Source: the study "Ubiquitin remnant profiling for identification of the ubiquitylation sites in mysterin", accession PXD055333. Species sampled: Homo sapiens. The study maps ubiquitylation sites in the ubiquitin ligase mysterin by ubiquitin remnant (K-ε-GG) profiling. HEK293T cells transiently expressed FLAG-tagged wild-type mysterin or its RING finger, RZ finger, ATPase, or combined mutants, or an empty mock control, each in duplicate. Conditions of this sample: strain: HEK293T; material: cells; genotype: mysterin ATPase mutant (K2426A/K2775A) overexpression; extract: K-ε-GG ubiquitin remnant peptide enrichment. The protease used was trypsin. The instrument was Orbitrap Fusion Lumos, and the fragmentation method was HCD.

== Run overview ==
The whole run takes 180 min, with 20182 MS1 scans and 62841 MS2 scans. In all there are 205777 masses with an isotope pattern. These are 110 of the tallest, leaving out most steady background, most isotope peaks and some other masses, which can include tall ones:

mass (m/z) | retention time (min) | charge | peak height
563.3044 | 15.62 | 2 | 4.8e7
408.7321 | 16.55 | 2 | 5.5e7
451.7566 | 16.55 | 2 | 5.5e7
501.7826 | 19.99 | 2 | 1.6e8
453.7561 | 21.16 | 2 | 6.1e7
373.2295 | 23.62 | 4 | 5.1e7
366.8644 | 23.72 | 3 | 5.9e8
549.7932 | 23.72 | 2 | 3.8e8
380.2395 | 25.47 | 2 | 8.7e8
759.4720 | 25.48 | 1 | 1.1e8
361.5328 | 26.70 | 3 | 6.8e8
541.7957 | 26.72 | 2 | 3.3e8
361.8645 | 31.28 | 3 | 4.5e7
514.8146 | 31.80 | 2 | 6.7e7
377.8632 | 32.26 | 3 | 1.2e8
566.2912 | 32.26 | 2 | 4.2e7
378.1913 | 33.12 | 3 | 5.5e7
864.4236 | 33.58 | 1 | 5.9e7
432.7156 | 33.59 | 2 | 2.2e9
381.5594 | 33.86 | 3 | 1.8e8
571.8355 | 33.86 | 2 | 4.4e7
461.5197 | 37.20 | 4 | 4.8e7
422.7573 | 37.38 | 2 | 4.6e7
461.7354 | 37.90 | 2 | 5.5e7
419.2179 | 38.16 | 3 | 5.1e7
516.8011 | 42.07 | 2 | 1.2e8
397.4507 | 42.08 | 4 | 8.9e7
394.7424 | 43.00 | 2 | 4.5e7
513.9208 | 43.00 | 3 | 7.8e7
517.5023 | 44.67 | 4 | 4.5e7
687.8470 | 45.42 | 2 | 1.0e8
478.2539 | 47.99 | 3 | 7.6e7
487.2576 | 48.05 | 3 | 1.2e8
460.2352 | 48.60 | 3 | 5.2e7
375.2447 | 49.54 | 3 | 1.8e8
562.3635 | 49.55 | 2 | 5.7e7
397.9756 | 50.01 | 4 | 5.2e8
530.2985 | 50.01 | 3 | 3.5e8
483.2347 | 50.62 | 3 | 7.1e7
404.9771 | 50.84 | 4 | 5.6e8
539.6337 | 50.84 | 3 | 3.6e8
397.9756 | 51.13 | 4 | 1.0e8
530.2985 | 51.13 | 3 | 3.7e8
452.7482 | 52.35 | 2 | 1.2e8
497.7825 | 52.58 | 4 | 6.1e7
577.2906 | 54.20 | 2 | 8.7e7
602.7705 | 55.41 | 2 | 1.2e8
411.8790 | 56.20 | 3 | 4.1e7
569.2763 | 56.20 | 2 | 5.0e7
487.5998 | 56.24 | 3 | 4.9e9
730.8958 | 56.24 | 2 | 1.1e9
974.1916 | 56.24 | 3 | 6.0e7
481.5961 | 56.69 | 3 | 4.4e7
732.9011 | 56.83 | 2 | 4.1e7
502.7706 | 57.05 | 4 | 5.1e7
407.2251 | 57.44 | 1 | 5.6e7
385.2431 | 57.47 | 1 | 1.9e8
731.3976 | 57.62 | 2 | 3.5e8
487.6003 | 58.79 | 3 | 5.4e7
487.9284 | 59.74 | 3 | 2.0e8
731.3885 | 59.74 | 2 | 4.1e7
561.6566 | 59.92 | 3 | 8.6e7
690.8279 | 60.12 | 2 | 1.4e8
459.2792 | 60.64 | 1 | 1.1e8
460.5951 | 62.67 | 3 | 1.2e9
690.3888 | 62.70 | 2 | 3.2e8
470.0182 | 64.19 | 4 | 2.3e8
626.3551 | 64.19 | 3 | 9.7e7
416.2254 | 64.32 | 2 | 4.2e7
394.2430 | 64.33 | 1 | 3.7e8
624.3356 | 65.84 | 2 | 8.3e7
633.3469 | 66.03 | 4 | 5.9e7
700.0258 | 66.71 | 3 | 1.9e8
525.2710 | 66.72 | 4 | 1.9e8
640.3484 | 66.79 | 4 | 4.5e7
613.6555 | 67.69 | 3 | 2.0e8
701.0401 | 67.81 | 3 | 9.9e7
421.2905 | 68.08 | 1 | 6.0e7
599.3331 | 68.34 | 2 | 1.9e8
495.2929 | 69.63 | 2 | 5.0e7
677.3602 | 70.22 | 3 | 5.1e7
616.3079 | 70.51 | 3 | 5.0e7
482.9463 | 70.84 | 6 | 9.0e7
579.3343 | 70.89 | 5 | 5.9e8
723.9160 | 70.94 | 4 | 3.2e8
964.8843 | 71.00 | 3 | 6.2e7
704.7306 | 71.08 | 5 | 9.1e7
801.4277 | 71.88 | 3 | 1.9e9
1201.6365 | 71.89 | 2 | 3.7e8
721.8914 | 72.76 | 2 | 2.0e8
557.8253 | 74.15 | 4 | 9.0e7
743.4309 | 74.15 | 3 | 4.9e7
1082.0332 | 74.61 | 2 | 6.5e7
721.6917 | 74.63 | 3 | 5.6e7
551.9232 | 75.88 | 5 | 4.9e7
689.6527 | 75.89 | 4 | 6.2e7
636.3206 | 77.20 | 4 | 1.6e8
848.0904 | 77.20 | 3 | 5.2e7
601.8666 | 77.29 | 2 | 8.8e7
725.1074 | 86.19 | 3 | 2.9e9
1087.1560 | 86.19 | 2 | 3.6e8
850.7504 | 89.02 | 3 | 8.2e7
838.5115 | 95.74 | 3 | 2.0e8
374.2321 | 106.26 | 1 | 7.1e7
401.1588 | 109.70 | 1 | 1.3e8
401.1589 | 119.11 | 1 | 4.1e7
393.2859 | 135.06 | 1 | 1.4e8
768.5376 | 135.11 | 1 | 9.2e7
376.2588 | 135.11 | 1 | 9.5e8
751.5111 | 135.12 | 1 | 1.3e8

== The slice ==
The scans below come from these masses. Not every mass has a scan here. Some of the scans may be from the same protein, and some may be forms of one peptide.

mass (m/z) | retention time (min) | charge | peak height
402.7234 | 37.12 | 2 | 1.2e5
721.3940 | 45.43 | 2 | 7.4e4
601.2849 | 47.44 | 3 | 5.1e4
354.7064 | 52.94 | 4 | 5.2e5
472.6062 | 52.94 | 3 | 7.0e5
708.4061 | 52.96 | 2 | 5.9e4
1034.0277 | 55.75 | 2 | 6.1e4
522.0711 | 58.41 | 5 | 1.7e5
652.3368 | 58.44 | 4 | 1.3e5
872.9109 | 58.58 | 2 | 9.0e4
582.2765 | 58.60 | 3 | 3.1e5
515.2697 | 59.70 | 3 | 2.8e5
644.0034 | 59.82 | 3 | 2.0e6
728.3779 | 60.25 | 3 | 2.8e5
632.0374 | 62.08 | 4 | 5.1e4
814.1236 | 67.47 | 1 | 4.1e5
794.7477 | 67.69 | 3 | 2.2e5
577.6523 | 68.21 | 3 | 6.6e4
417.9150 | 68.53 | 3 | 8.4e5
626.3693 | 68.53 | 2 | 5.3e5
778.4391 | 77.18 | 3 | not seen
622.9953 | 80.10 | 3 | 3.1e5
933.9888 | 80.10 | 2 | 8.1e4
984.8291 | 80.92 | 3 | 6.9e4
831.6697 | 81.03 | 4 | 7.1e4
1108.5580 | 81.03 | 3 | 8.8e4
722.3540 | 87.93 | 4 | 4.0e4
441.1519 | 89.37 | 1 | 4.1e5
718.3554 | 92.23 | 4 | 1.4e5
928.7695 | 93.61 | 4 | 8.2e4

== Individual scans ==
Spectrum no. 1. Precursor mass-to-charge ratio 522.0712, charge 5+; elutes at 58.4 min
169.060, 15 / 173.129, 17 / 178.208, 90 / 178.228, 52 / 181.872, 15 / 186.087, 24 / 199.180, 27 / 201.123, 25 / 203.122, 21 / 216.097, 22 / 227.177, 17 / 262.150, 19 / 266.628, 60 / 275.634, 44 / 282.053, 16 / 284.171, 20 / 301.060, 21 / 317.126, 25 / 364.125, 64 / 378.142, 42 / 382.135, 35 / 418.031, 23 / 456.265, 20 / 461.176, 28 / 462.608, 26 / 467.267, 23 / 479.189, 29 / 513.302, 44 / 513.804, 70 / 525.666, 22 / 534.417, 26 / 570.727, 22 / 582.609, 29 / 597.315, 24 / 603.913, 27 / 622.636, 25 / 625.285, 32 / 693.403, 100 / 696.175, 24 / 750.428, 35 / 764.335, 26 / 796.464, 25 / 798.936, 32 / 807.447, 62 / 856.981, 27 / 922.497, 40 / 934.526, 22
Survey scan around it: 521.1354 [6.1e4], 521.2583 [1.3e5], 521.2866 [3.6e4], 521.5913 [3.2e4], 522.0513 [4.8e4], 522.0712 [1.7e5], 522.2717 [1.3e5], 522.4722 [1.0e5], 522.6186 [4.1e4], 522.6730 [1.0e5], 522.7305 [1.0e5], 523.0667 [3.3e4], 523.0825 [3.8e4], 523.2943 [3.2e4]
Top hit: EHDPVGQMVNNPK[+114.0429]IHLAQSLHK (90%)
Source protein: Exportin-2 (CSE1L, P55060)
Matched peaks:
284.171 y_2
317.126 GQM internal
364.125 b_3-H2O
382.135 b_3
461.176 b_4-H2O
462.608 y_11^3+
467.267 y_8^2+
479.189 b_4
693.403 y_11^2+
750.428 y_12^2+
796.464 y_7
798.936 y_13-NH3^2+
807.447 y_13^2+
856.981 y_14^2+
922.497 y_15^2+

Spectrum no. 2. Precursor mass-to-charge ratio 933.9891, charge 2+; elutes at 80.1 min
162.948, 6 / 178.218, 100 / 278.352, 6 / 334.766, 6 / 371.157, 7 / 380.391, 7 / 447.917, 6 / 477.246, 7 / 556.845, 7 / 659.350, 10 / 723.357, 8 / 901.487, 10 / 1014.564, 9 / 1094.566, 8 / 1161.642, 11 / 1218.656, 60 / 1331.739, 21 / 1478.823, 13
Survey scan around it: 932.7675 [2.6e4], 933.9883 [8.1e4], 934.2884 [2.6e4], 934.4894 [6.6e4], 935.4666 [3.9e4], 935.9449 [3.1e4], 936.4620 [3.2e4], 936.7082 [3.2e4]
Top hit: ESTAFLGFLK[+114.0429]EQVQR (99%)
Source protein: Autophagy-related protein 9A (ATG9A, Q7Z3C6)
Matched peaks:
371.157 b_4-H2O
659.350 y_5
901.487 y_6
1014.564 y_7
1161.642 y_8
1218.656 y_9
1331.739 y_10
1478.823 y_11

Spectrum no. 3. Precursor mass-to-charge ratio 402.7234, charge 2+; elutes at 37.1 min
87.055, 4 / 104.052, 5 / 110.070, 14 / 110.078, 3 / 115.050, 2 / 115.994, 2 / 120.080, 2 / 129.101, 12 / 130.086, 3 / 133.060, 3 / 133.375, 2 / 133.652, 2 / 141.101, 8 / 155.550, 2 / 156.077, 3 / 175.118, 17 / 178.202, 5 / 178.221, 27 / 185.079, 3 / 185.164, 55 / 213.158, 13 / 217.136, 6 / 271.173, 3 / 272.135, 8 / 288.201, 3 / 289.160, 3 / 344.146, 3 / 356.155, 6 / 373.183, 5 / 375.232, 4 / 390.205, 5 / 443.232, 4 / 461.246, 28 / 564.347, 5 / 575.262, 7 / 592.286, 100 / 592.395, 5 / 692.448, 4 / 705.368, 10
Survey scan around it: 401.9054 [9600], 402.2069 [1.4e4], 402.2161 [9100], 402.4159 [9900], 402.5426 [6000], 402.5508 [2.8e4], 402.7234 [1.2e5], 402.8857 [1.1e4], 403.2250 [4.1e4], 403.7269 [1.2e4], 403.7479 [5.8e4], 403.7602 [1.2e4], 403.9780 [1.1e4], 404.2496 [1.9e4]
Top hit: VIMATNR (50%); or VLMATNR (50%)
Source protein: 26S proteasome regulatory subunit 8 (PSMC5, P62195) (or a close relative)
Matched peaks, taking the likeliest candidate:
87.055 imm(N)
104.052 imm(M)
175.118 y_1
185.164 a_2
213.158 b_2
272.135 y_2-NH3
289.160 y_2
373.183 y_3-NH3
390.205 y_3
443.232 y_4-H2O
461.246 y_4
575.262 y_5-NH3
592.286 y_5
705.368 y_6

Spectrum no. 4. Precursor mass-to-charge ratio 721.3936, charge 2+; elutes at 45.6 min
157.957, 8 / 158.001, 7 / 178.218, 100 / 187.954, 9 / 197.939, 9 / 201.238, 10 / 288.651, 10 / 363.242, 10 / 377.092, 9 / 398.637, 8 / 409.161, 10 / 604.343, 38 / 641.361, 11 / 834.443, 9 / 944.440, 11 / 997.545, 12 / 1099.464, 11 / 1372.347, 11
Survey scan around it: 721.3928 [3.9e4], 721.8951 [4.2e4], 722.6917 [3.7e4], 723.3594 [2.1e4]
Top hit: unassigned

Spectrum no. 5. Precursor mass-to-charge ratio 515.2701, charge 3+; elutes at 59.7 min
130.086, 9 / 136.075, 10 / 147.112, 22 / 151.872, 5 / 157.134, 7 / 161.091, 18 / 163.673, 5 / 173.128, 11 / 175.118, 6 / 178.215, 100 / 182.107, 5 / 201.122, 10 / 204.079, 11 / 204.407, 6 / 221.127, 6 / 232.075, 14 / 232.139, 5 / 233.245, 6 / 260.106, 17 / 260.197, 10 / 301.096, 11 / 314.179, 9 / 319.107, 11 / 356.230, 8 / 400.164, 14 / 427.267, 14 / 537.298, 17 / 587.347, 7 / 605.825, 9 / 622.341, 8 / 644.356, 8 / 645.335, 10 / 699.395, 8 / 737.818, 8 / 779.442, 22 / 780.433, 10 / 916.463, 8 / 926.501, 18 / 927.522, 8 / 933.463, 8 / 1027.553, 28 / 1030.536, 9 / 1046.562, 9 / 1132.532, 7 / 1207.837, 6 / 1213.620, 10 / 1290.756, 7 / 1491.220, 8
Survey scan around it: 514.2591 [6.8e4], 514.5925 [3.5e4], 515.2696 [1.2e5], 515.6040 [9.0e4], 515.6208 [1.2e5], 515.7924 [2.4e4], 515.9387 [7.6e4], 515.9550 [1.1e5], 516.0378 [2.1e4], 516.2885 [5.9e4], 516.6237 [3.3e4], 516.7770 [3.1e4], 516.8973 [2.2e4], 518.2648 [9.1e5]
Top hit: VC[+57.0215]ASVTFK[+114.0429]NYIK (99%)
Source protein: Exportin-2 (CSE1L, P55060)
Matched peaks:
130.086 y_1-NH3
136.075 imm(Y)
147.112 y_1
260.106 b_2
260.197 y_2
301.096 C[+57.0215]AS-H2O internal
319.107 C[+57.0215]AS internal
400.164 b_4-H2O
537.298 y_4
779.442 y_5
926.501 y_6
1027.553 y_7

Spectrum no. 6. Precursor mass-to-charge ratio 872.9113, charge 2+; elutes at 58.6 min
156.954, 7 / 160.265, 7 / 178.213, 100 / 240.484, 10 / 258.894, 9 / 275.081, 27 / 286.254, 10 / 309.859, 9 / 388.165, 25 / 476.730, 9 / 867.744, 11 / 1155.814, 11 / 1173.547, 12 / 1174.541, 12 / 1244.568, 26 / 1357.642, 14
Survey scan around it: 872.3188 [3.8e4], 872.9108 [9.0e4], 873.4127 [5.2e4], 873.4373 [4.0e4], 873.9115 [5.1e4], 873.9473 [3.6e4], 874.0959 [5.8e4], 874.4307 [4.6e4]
Top hit: C[+57.0215]NLLAEK[+114.0429]QYGFC[+57.0215]K (70%); or C[+57.0215]NLLAEKQYGFC[+57.0215]K[+114.0429] (15%)
Source protein: Alpha-2-HS-glycoprotein (AHSG, P12763, Bos taurus), a common contaminant
Matched peaks, taking the likeliest candidate:
275.081 b_2
388.165 b_3
1173.547 y_8
1174.541 y_8 iso1
1244.568 y_9
1357.642 y_10

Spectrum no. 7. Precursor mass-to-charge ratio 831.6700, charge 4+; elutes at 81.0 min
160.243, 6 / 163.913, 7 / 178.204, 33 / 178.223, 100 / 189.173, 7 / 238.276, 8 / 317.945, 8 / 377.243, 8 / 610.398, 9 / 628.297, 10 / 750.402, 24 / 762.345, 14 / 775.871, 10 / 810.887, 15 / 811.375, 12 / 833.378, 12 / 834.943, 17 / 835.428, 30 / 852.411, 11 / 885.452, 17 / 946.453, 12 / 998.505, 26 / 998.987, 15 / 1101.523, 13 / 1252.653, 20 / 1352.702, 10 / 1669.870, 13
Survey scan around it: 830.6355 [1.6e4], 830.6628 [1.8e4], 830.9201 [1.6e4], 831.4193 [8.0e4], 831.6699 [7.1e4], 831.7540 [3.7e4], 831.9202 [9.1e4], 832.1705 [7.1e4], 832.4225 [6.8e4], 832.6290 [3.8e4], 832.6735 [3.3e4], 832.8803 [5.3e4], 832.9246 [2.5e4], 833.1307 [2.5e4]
Top hit: [+42.0106]-SK[+114.0429]QQPTQFINPETPGYVGFANLPNQVHR (90%)
Source protein: Septin-2 (SEPTIN2, Q15019)
Matched peaks:
628.297 b_4
750.402 y_6
834.943 y_15^2+
885.452 y_16^2+
998.505 y_18^2+
1101.523 b_8
1252.653 y_11

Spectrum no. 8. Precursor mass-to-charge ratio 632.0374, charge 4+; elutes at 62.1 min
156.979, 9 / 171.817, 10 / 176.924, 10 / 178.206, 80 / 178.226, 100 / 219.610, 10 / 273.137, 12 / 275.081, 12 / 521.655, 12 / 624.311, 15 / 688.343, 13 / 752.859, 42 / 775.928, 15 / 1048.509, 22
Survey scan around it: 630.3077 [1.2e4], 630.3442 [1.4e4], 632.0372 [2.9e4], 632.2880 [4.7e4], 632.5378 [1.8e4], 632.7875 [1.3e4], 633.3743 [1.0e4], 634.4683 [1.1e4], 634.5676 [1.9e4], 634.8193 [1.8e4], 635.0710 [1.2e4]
Top hit: C[+57.0215]NMK[+114.0429]MELEQANEREC[+57.0215]EVLK (60%)
Source protein: Chromodomain Y-like protein (CDYL, Q9Y232), if the peptide is right
Matched peaks:
275.081 b_2
624.311 y_10^2+
688.343 y_11^2+
752.859 y_12^2+

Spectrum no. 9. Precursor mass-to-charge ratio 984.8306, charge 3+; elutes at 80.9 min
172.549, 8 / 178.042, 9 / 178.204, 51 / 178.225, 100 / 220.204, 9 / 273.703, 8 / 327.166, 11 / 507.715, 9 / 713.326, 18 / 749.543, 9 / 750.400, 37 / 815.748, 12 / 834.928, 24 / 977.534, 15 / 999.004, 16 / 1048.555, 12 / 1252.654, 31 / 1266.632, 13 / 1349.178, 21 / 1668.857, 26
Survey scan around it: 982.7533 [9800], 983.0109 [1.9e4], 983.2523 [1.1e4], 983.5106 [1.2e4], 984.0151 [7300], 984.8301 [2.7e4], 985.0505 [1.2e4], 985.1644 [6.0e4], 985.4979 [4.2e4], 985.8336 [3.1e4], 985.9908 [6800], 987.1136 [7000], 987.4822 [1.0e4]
Against scan 7, the neutral mass is about 371.18 Da lighter. The peaks in common include that scan's y_6, y_11 and y_15^2+.
Top hit: QQPTQFINPETPGYVGFANLPNQVHR (60%)
Source protein: Septin-2 (SEPTIN2, Q15019), if the peptide is right
Matched peaks:
327.166 QPT internal
713.326 b_6-NH3
750.400 y_6
834.928 y_15^2+
977.534 y_8
1048.555 y_9
1252.654 y_11
1266.632 b_11-H2O
1668.857 y_15

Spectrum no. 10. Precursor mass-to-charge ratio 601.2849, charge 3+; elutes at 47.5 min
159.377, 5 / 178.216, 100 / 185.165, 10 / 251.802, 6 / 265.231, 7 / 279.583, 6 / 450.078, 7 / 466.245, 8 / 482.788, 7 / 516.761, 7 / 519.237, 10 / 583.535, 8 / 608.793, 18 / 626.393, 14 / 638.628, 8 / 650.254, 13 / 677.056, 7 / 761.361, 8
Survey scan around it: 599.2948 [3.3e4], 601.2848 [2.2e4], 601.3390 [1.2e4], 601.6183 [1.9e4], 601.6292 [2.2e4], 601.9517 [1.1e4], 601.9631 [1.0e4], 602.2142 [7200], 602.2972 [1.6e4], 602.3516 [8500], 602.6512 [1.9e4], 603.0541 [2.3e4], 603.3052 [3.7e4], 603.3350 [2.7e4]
Top hit: IVEDEPNK[+114.0429]IC[+57.0215]EADR (60%)
Source protein: Exportin-2 (CSE1L, P55060), if the peptide is right
Matched peaks:
185.165 a_2
608.793 y_9^2+
650.254 y_5

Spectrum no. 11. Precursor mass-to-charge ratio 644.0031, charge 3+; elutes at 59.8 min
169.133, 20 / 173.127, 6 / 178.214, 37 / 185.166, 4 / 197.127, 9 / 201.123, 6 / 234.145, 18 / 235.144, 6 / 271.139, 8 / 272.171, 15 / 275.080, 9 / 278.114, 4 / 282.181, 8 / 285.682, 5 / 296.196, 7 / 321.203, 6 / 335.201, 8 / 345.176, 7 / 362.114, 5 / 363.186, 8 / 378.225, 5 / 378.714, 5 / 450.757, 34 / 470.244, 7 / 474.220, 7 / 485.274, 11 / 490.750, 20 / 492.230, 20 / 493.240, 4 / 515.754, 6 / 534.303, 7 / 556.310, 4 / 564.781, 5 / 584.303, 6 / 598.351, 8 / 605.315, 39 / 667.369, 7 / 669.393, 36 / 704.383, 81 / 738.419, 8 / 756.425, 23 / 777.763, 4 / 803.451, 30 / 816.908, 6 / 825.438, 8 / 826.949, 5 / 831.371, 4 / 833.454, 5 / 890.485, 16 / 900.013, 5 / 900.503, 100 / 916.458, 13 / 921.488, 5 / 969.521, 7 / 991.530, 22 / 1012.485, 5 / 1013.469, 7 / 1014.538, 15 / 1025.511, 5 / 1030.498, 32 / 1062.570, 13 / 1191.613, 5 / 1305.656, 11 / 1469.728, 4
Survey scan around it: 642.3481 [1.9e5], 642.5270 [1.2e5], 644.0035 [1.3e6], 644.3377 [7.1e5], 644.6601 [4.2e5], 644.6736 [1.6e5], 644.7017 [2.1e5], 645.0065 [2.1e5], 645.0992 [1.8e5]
Top hit: IK[+114.0429]ELASC[+57.0215]NPVVLEESK (99%)
Source protein: Chromodomain Y-like protein (CDYL, Q9Y232)
Matched peaks:
169.133 PV-CO internal
197.127 PV internal
234.145 y_2
275.080 C[+57.0215]N internal
296.196 PVV internal
335.201 b_5^2+
345.176 y_3-H2O
362.114 SC[+57.0215]N internal
363.186 y_3
378.714 b_6^2+
450.757 y_8^2+
474.220 y_4-H2O
485.274 b_3
492.230 y_4
515.754 b_8^2+
556.310 K[+114.0429]ELA internal
598.351 b_4
605.315 y_5
667.369 PVVLEE internal
669.393 b_5
704.383 y_6
738.419 b_6-H2O
756.425 b_6
803.451 y_7
900.503 y_8
916.458 b_7
1012.485 b_8-H2O
1013.469 b_8-NH3
1014.538 y_9
1030.498 b_8

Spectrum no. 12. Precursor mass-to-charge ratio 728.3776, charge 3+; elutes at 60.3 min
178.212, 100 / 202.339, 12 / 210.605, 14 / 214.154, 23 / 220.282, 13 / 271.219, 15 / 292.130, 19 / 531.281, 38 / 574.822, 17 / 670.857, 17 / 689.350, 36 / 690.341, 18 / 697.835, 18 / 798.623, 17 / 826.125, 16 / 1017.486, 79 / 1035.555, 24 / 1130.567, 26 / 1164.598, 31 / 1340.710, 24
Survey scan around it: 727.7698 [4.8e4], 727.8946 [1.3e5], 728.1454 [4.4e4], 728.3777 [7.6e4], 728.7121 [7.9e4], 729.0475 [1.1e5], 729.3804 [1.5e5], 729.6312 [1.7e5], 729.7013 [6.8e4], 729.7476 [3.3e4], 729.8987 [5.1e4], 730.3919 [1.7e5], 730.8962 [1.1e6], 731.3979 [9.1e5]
Top hit: QIEETK[+114.0429]PLLGGDVSAPEGTK (90%)
Source protein: C-Maf-inducing protein (CMIP, Q8IY22)
Matched peaks:
214.154 a_2
531.281 y_5
574.822 b_9-H2O^2+
670.857 y_14^2+
689.350 y_7
1017.486 y_11
1035.555 b_8-H2O
1130.567 y_12
1340.710 y_14

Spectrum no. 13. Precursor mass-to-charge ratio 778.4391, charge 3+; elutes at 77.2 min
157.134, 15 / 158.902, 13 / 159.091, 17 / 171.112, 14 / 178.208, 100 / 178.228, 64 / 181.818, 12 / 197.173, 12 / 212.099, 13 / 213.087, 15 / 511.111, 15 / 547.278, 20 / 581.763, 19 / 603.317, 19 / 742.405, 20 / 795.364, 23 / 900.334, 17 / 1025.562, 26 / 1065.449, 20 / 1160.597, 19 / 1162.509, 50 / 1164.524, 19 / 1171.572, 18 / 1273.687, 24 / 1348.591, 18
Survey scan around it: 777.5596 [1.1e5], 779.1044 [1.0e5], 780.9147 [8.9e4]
Top hit: VAIK[+114.0429]ANIVHLMLSSPEQIQK (90%)
Source protein: Exportin-2 (CSE1L, P55060)
Matched peaks:
171.112 b_2
742.405 y_6
1025.562 y_17^2+
1160.597 y_10
1273.687 y_11

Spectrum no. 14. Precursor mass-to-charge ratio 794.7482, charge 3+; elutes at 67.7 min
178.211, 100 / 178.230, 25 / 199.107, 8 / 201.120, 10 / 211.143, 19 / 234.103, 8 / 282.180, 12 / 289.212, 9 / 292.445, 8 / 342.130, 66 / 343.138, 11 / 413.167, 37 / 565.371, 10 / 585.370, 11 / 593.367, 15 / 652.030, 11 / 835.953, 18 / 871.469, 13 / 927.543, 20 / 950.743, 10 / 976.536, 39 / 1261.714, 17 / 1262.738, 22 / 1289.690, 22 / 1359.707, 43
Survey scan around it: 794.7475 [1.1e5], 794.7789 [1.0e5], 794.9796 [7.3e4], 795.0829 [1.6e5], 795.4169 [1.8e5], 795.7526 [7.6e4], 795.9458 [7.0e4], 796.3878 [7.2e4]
Top hit: EGEPVEFTFK[+114.0429]KSSKGLESIR (30%); or EGEPVEFTFKK[+114.0429]SSKGLESIR (20%)
Source protein: Protein lin-28 homolog B (LIN28B, Q6ZN17), if the peptide is right
Matched peaks, taking the likeliest candidate:
413.167 b_4
871.469 y_14^2+
976.536 y_9

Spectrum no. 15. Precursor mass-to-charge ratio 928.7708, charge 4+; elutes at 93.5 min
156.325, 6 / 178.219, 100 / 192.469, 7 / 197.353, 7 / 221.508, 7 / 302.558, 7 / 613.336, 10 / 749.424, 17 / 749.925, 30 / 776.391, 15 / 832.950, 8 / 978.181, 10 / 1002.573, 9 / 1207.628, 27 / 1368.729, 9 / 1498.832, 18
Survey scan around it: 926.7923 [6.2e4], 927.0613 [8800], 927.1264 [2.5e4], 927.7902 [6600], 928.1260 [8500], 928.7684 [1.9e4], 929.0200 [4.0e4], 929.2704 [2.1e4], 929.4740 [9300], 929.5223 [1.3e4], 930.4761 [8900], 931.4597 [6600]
Top hit: EVIELPVK[+114.0429]HPELFEALGIAQPKGVLLYGPPGTGK picked at isotope +1 (45%); or EVIELPVKHPELFEALGIAQPK[+114.0429]GVLLYGPPGTGK picked at isotope +1 (15%)
Source protein: 26S proteasome regulatory subunit 8 (PSMC5, P62195), if the peptide is right
Matched peaks, taking the likeliest candidate:
613.336 y_7
749.925 b_12^2+
1002.573 y_10
1368.729 b_11-NH3
1498.832 b_12

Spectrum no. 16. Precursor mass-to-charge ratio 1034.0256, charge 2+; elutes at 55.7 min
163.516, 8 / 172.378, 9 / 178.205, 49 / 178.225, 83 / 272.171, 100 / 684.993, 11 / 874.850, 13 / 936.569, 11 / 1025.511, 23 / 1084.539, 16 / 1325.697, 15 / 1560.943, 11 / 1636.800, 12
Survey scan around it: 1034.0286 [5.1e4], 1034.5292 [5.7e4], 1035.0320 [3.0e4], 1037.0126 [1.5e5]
Top hit: QLEK[+114.0429]ELQGQNVEAVDPR (60%)
Source protein: Ankyrin repeat domain-containing protein 13A (ANKRD13A, Q8IZ07), if the peptide is right
Matched peaks:
272.171 y_2
1025.511 precursor-NH3^2+
1084.539 y_10
1325.697 y_12

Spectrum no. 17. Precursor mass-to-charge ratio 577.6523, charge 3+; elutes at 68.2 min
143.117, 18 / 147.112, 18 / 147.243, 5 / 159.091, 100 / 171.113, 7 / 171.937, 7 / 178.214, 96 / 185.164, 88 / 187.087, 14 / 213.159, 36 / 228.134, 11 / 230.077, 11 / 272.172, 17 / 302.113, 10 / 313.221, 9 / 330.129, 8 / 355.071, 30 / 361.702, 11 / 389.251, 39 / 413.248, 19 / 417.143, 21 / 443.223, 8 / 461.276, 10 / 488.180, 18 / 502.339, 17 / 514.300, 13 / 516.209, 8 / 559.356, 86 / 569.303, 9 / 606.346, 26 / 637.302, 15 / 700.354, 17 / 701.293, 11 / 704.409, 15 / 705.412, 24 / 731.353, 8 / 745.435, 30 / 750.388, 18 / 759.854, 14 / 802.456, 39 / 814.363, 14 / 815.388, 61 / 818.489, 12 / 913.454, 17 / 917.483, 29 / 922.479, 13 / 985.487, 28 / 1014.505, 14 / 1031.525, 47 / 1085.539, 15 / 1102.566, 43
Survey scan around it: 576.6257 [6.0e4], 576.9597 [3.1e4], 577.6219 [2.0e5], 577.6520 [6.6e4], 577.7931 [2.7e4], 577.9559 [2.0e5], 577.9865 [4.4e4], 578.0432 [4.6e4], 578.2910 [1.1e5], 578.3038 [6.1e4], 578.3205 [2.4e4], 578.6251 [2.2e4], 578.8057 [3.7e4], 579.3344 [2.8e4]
Top hit: HK[+114.0429]DAAIYLVTSLASK (90%)
Source protein: Exportin-2 (CSE1L, P55060)
Matched peaks:
147.112 y_1
606.346 y_6
637.302 b_5
705.412 y_7
750.388 b_6
818.489 y_8
913.454 b_7

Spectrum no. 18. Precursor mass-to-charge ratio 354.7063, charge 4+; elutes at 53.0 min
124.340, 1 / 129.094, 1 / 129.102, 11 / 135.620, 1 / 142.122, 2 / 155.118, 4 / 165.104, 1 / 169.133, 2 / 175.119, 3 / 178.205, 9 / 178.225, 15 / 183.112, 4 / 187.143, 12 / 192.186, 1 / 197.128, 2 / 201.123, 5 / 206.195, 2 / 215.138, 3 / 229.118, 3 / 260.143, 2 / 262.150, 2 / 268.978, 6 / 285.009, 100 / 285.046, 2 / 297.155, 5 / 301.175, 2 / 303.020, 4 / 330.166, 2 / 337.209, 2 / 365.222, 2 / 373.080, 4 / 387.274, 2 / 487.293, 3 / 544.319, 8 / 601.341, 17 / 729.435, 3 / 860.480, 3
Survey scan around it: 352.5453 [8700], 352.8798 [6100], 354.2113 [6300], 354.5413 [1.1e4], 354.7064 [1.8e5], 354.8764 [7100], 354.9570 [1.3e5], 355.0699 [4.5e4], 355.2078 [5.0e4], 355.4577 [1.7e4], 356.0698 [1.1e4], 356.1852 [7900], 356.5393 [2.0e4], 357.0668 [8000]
Top hit: LTLDLMKPK[+114.0429]SR (95%)
Source protein: Ankyrin repeat domain-containing protein 13A (ANKRD13A, Q8IZ07)
Matched peaks:
175.119 y_1
187.143 a_2
197.128 b_2-H2O
215.138 b_2
262.150 y_2
301.175 y_4^2+
330.166 TLD internal
365.222 y_5^2+
487.293 y_7^2+
601.341 y_4
729.435 y_5
860.480 y_6

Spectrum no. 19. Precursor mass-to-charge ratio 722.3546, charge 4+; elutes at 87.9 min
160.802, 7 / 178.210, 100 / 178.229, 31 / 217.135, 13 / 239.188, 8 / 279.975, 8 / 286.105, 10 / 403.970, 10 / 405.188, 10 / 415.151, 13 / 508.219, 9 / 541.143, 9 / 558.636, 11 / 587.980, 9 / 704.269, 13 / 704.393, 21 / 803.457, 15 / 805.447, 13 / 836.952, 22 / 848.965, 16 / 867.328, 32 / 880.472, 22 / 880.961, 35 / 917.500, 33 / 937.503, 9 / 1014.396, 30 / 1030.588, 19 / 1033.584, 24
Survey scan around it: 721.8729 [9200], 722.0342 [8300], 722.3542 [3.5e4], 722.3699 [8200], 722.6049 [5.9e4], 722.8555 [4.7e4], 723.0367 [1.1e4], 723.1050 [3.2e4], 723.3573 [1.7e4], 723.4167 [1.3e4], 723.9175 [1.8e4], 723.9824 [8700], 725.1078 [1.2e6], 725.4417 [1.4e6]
Top hit: VHC[+57.0215]C[+57.0215]FYFISPFGHGLKPLDVAFM[+15.9949]K (60%)
Source protein: Septin-2 (SEPTIN2, Q15019), if the peptide is right
Matched peaks:
704.269 b_5
836.952 y_15^2+
867.328 b_6
880.472 y_16^2+
1014.396 b_7

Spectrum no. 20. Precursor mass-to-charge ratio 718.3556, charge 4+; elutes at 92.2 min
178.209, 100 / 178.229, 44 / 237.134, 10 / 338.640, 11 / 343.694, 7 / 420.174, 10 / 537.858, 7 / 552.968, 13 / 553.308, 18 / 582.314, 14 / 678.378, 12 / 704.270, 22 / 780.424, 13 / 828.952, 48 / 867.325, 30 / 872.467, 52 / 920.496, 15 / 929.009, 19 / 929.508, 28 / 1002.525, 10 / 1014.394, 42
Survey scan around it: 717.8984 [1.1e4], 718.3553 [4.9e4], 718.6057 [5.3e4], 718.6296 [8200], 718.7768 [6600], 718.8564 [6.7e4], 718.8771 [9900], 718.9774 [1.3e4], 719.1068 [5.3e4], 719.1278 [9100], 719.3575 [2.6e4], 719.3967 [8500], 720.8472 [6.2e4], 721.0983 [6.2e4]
Top hit: VHC[+57.0215]C[+57.0215]FYFISPFGHGLKPLDVAFMK (90%)
Source protein: Septin-2 (SEPTIN2, Q15019)
Matched peaks:
237.134 b_2
552.968 y_15^3+
678.378 y_12^2+
704.270 b_5
780.424 y_14^2+
828.952 y_15^2+
867.325 b_6
872.467 y_16^2+
920.496 y_8
929.009 y_17^2+
929.508 y_17^2+ iso1
1014.394 b_7

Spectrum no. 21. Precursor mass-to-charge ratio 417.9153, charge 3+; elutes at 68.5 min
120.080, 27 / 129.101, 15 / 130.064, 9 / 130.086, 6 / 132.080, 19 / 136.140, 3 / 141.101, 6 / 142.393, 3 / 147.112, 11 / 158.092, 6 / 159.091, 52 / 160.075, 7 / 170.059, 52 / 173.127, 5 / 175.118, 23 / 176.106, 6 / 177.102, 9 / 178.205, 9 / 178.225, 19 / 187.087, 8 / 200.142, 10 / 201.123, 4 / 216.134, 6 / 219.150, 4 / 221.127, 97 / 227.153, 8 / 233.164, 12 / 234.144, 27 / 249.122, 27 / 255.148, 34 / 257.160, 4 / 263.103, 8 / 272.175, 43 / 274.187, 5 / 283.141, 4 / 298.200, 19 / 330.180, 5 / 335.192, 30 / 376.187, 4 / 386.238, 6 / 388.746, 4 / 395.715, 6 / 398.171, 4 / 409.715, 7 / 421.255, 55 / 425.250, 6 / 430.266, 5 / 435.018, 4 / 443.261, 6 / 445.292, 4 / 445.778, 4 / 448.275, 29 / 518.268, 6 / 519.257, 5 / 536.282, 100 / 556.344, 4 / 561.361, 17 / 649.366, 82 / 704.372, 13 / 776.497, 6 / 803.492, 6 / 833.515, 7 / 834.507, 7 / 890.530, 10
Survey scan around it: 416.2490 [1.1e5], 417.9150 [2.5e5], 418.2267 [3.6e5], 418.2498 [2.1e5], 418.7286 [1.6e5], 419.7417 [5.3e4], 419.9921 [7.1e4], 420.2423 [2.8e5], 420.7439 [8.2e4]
Top hit: TFLSK[+114.0429]ILTSK (99%)
Source protein: C-Maf-inducing protein (CMIP, Q8IY22)
Matched peaks:
120.080 imm(F)
129.101 y_1-H2O
130.086 y_1-NH3
147.112 y_1
216.134 y_2-H2O
221.127 a_2
234.144 y_2
249.122 b_2
272.175 y_5-H2O^2+
335.192 y_3
425.250 LSK[+114.0429]-H2O internal
430.266 y_4-H2O
443.261 LSK[+114.0429] internal
448.275 y_4
556.344 LSK[+114.0429]I internal
561.361 y_5
803.492 y_6
890.530 y_7

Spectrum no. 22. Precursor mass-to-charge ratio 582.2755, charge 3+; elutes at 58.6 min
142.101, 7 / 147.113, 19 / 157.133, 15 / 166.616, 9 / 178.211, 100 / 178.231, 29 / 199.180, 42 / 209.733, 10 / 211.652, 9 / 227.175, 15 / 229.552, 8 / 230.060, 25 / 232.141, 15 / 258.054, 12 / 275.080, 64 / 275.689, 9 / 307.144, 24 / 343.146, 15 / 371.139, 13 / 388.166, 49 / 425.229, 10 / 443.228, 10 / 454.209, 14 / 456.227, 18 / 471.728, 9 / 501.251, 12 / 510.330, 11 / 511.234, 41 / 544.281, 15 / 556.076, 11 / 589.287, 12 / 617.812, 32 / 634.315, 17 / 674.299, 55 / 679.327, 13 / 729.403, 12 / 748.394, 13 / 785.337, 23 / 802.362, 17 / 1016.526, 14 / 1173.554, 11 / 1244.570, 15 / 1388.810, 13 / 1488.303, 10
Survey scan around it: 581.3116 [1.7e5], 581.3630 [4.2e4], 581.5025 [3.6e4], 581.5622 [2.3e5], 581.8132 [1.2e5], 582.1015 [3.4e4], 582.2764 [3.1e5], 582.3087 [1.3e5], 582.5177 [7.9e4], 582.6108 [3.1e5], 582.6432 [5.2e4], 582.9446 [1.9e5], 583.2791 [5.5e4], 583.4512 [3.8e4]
Top hit: C[+57.0215]NLLAEK[+114.0429]QYGFC[+57.0215]K (99%)
Source protein: Alpha-2-HS-glycoprotein (AHSG, P12763, Bos taurus), a common contaminant
Matched peaks:
147.113 y_1
199.180 LL-CO internal
227.175 LL internal
258.054 b_2-NH3
275.080 b_2
307.144 y_2
371.139 b_3-NH3
388.166 b_3
443.228 AEK[+114.0429] internal
454.209 y_3
501.251 b_4
511.234 y_4
674.299 y_5
679.327 y_10^2+
785.337 y_6-NH3
802.362 y_6
1173.554 y_8
1244.570 y_9

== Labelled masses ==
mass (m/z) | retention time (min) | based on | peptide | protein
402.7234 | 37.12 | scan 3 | VIMATNR (I or L uncertain) | PSMC5 (or a close relative)
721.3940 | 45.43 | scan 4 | unassigned | -
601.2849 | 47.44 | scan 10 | IVEDEPNK[+114.0429]IC[+57.0215]EADR (uncertain) | CSE1L, if the peptide is right
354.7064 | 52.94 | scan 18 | LTLDLMKPK[+114.0429]SR | ANKRD13A
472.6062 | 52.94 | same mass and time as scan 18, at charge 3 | LTLDLMKPK[+114.0429]SR | ANKRD13A
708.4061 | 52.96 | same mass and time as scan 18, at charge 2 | LTLDLMKPK[+114.0429]SR | ANKRD13A
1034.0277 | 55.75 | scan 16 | QLEK[+114.0429]ELQGQNVEAVDPR (uncertain) | ANKRD13A, if the peptide is right
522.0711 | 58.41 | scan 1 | EHDPVGQMVNNPK[+114.0429]IHLAQSLHK | CSE1L
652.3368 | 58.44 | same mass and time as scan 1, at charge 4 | EHDPVGQMVNNPK[+114.0429]IHLAQSLHK | CSE1L
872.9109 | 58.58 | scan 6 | C[+57.0215]NLLAEK[+114.0429]QYGFC[+57.0215]K (site uncertain) | AHSG of Bos taurus, a contaminant
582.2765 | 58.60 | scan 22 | C[+57.0215]NLLAEK[+114.0429]QYGFC[+57.0215]K | AHSG of Bos taurus, a contaminant
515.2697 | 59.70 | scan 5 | VC[+57.0215]ASVTFK[+114.0429]NYIK | CSE1L
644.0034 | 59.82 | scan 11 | IK[+114.0429]ELASC[+57.0215]NPVVLEESK | CDYL
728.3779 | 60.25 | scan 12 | QIEETK[+114.0429]PLLGGDVSAPEGTK | CMIP
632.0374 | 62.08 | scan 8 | C[+57.0215]NMK[+114.0429]MELEQANEREC[+57.0215]EVLK (uncertain) | CDYL, if the peptide is right
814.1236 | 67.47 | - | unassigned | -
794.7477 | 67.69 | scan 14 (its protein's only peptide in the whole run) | EGEPVEFTFK[+114.0429]KSSKGLESIR (only a guess) | LIN28B, if the peptide is right (rests on one peptide)
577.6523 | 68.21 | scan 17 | HK[+114.0429]DAAIYLVTSLASK | CSE1L
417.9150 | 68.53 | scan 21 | TFLSK[+114.0429]ILTSK | CMIP
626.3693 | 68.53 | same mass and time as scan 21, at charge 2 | TFLSK[+114.0429]ILTSK | CMIP
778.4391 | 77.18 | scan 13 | VAIK[+114.0429]ANIVHLMLSSPEQIQK | CSE1L
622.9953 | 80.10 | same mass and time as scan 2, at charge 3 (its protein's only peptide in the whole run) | ESTAFLGFLK[+114.0429]EQVQR | ATG9A (rests on one peptide)
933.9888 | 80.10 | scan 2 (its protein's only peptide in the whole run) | ESTAFLGFLK[+114.0429]EQVQR | ATG9A (rests on one peptide)
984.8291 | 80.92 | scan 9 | QQPTQFINPETPGYVGFANLPNQVHR (uncertain) | SEPTIN2, if the peptide is right
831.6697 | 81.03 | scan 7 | [+42.0106]-SK[+114.0429]QQPTQFINPETPGYVGFANLPNQVHR | SEPTIN2
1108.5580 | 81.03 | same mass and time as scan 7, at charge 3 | [+42.0106]-SK[+114.0429]QQPTQFINPETPGYVGFANLPNQVHR | SEPTIN2
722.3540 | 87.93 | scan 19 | VHC[+57.0215]C[+57.0215]FYFISPFGHGLKPLDVAFM[+15.9949]K (uncertain) | SEPTIN2, if the peptide is right
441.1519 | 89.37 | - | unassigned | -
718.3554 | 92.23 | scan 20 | VHC[+57.0215]C[+57.0215]FYFISPFGHGLKPLDVAFMK | SEPTIN2
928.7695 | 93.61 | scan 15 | EVIELPVK[+114.0429]HPELFEALGIAQPKGVLLYGPPGTGK picked at isotope +1 (only a guess) | PSMC5, if the peptide is right

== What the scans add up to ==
- Scans 1, 5, 13 and 17: 4 peptides of Exportin-2 (CSE1L, P55060). These scans cover residues 60-71, 90-109, 426-440 and 913-934 of its 971 residues. Scan 10 may belong here too.
- Scans 7 and 20: 2 peptides of Septin-2 (SEPTIN2, Q15019). These scans cover residues 2-29 and 146-169 of its 361 residues. Scans 9 and 19 may belong here too.
- Scans 12 and 21: 2 peptides of C-Maf-inducing protein (CMIP, Q8IY22). These scans cover residues 15-34 and 70-79 of its 773 residues.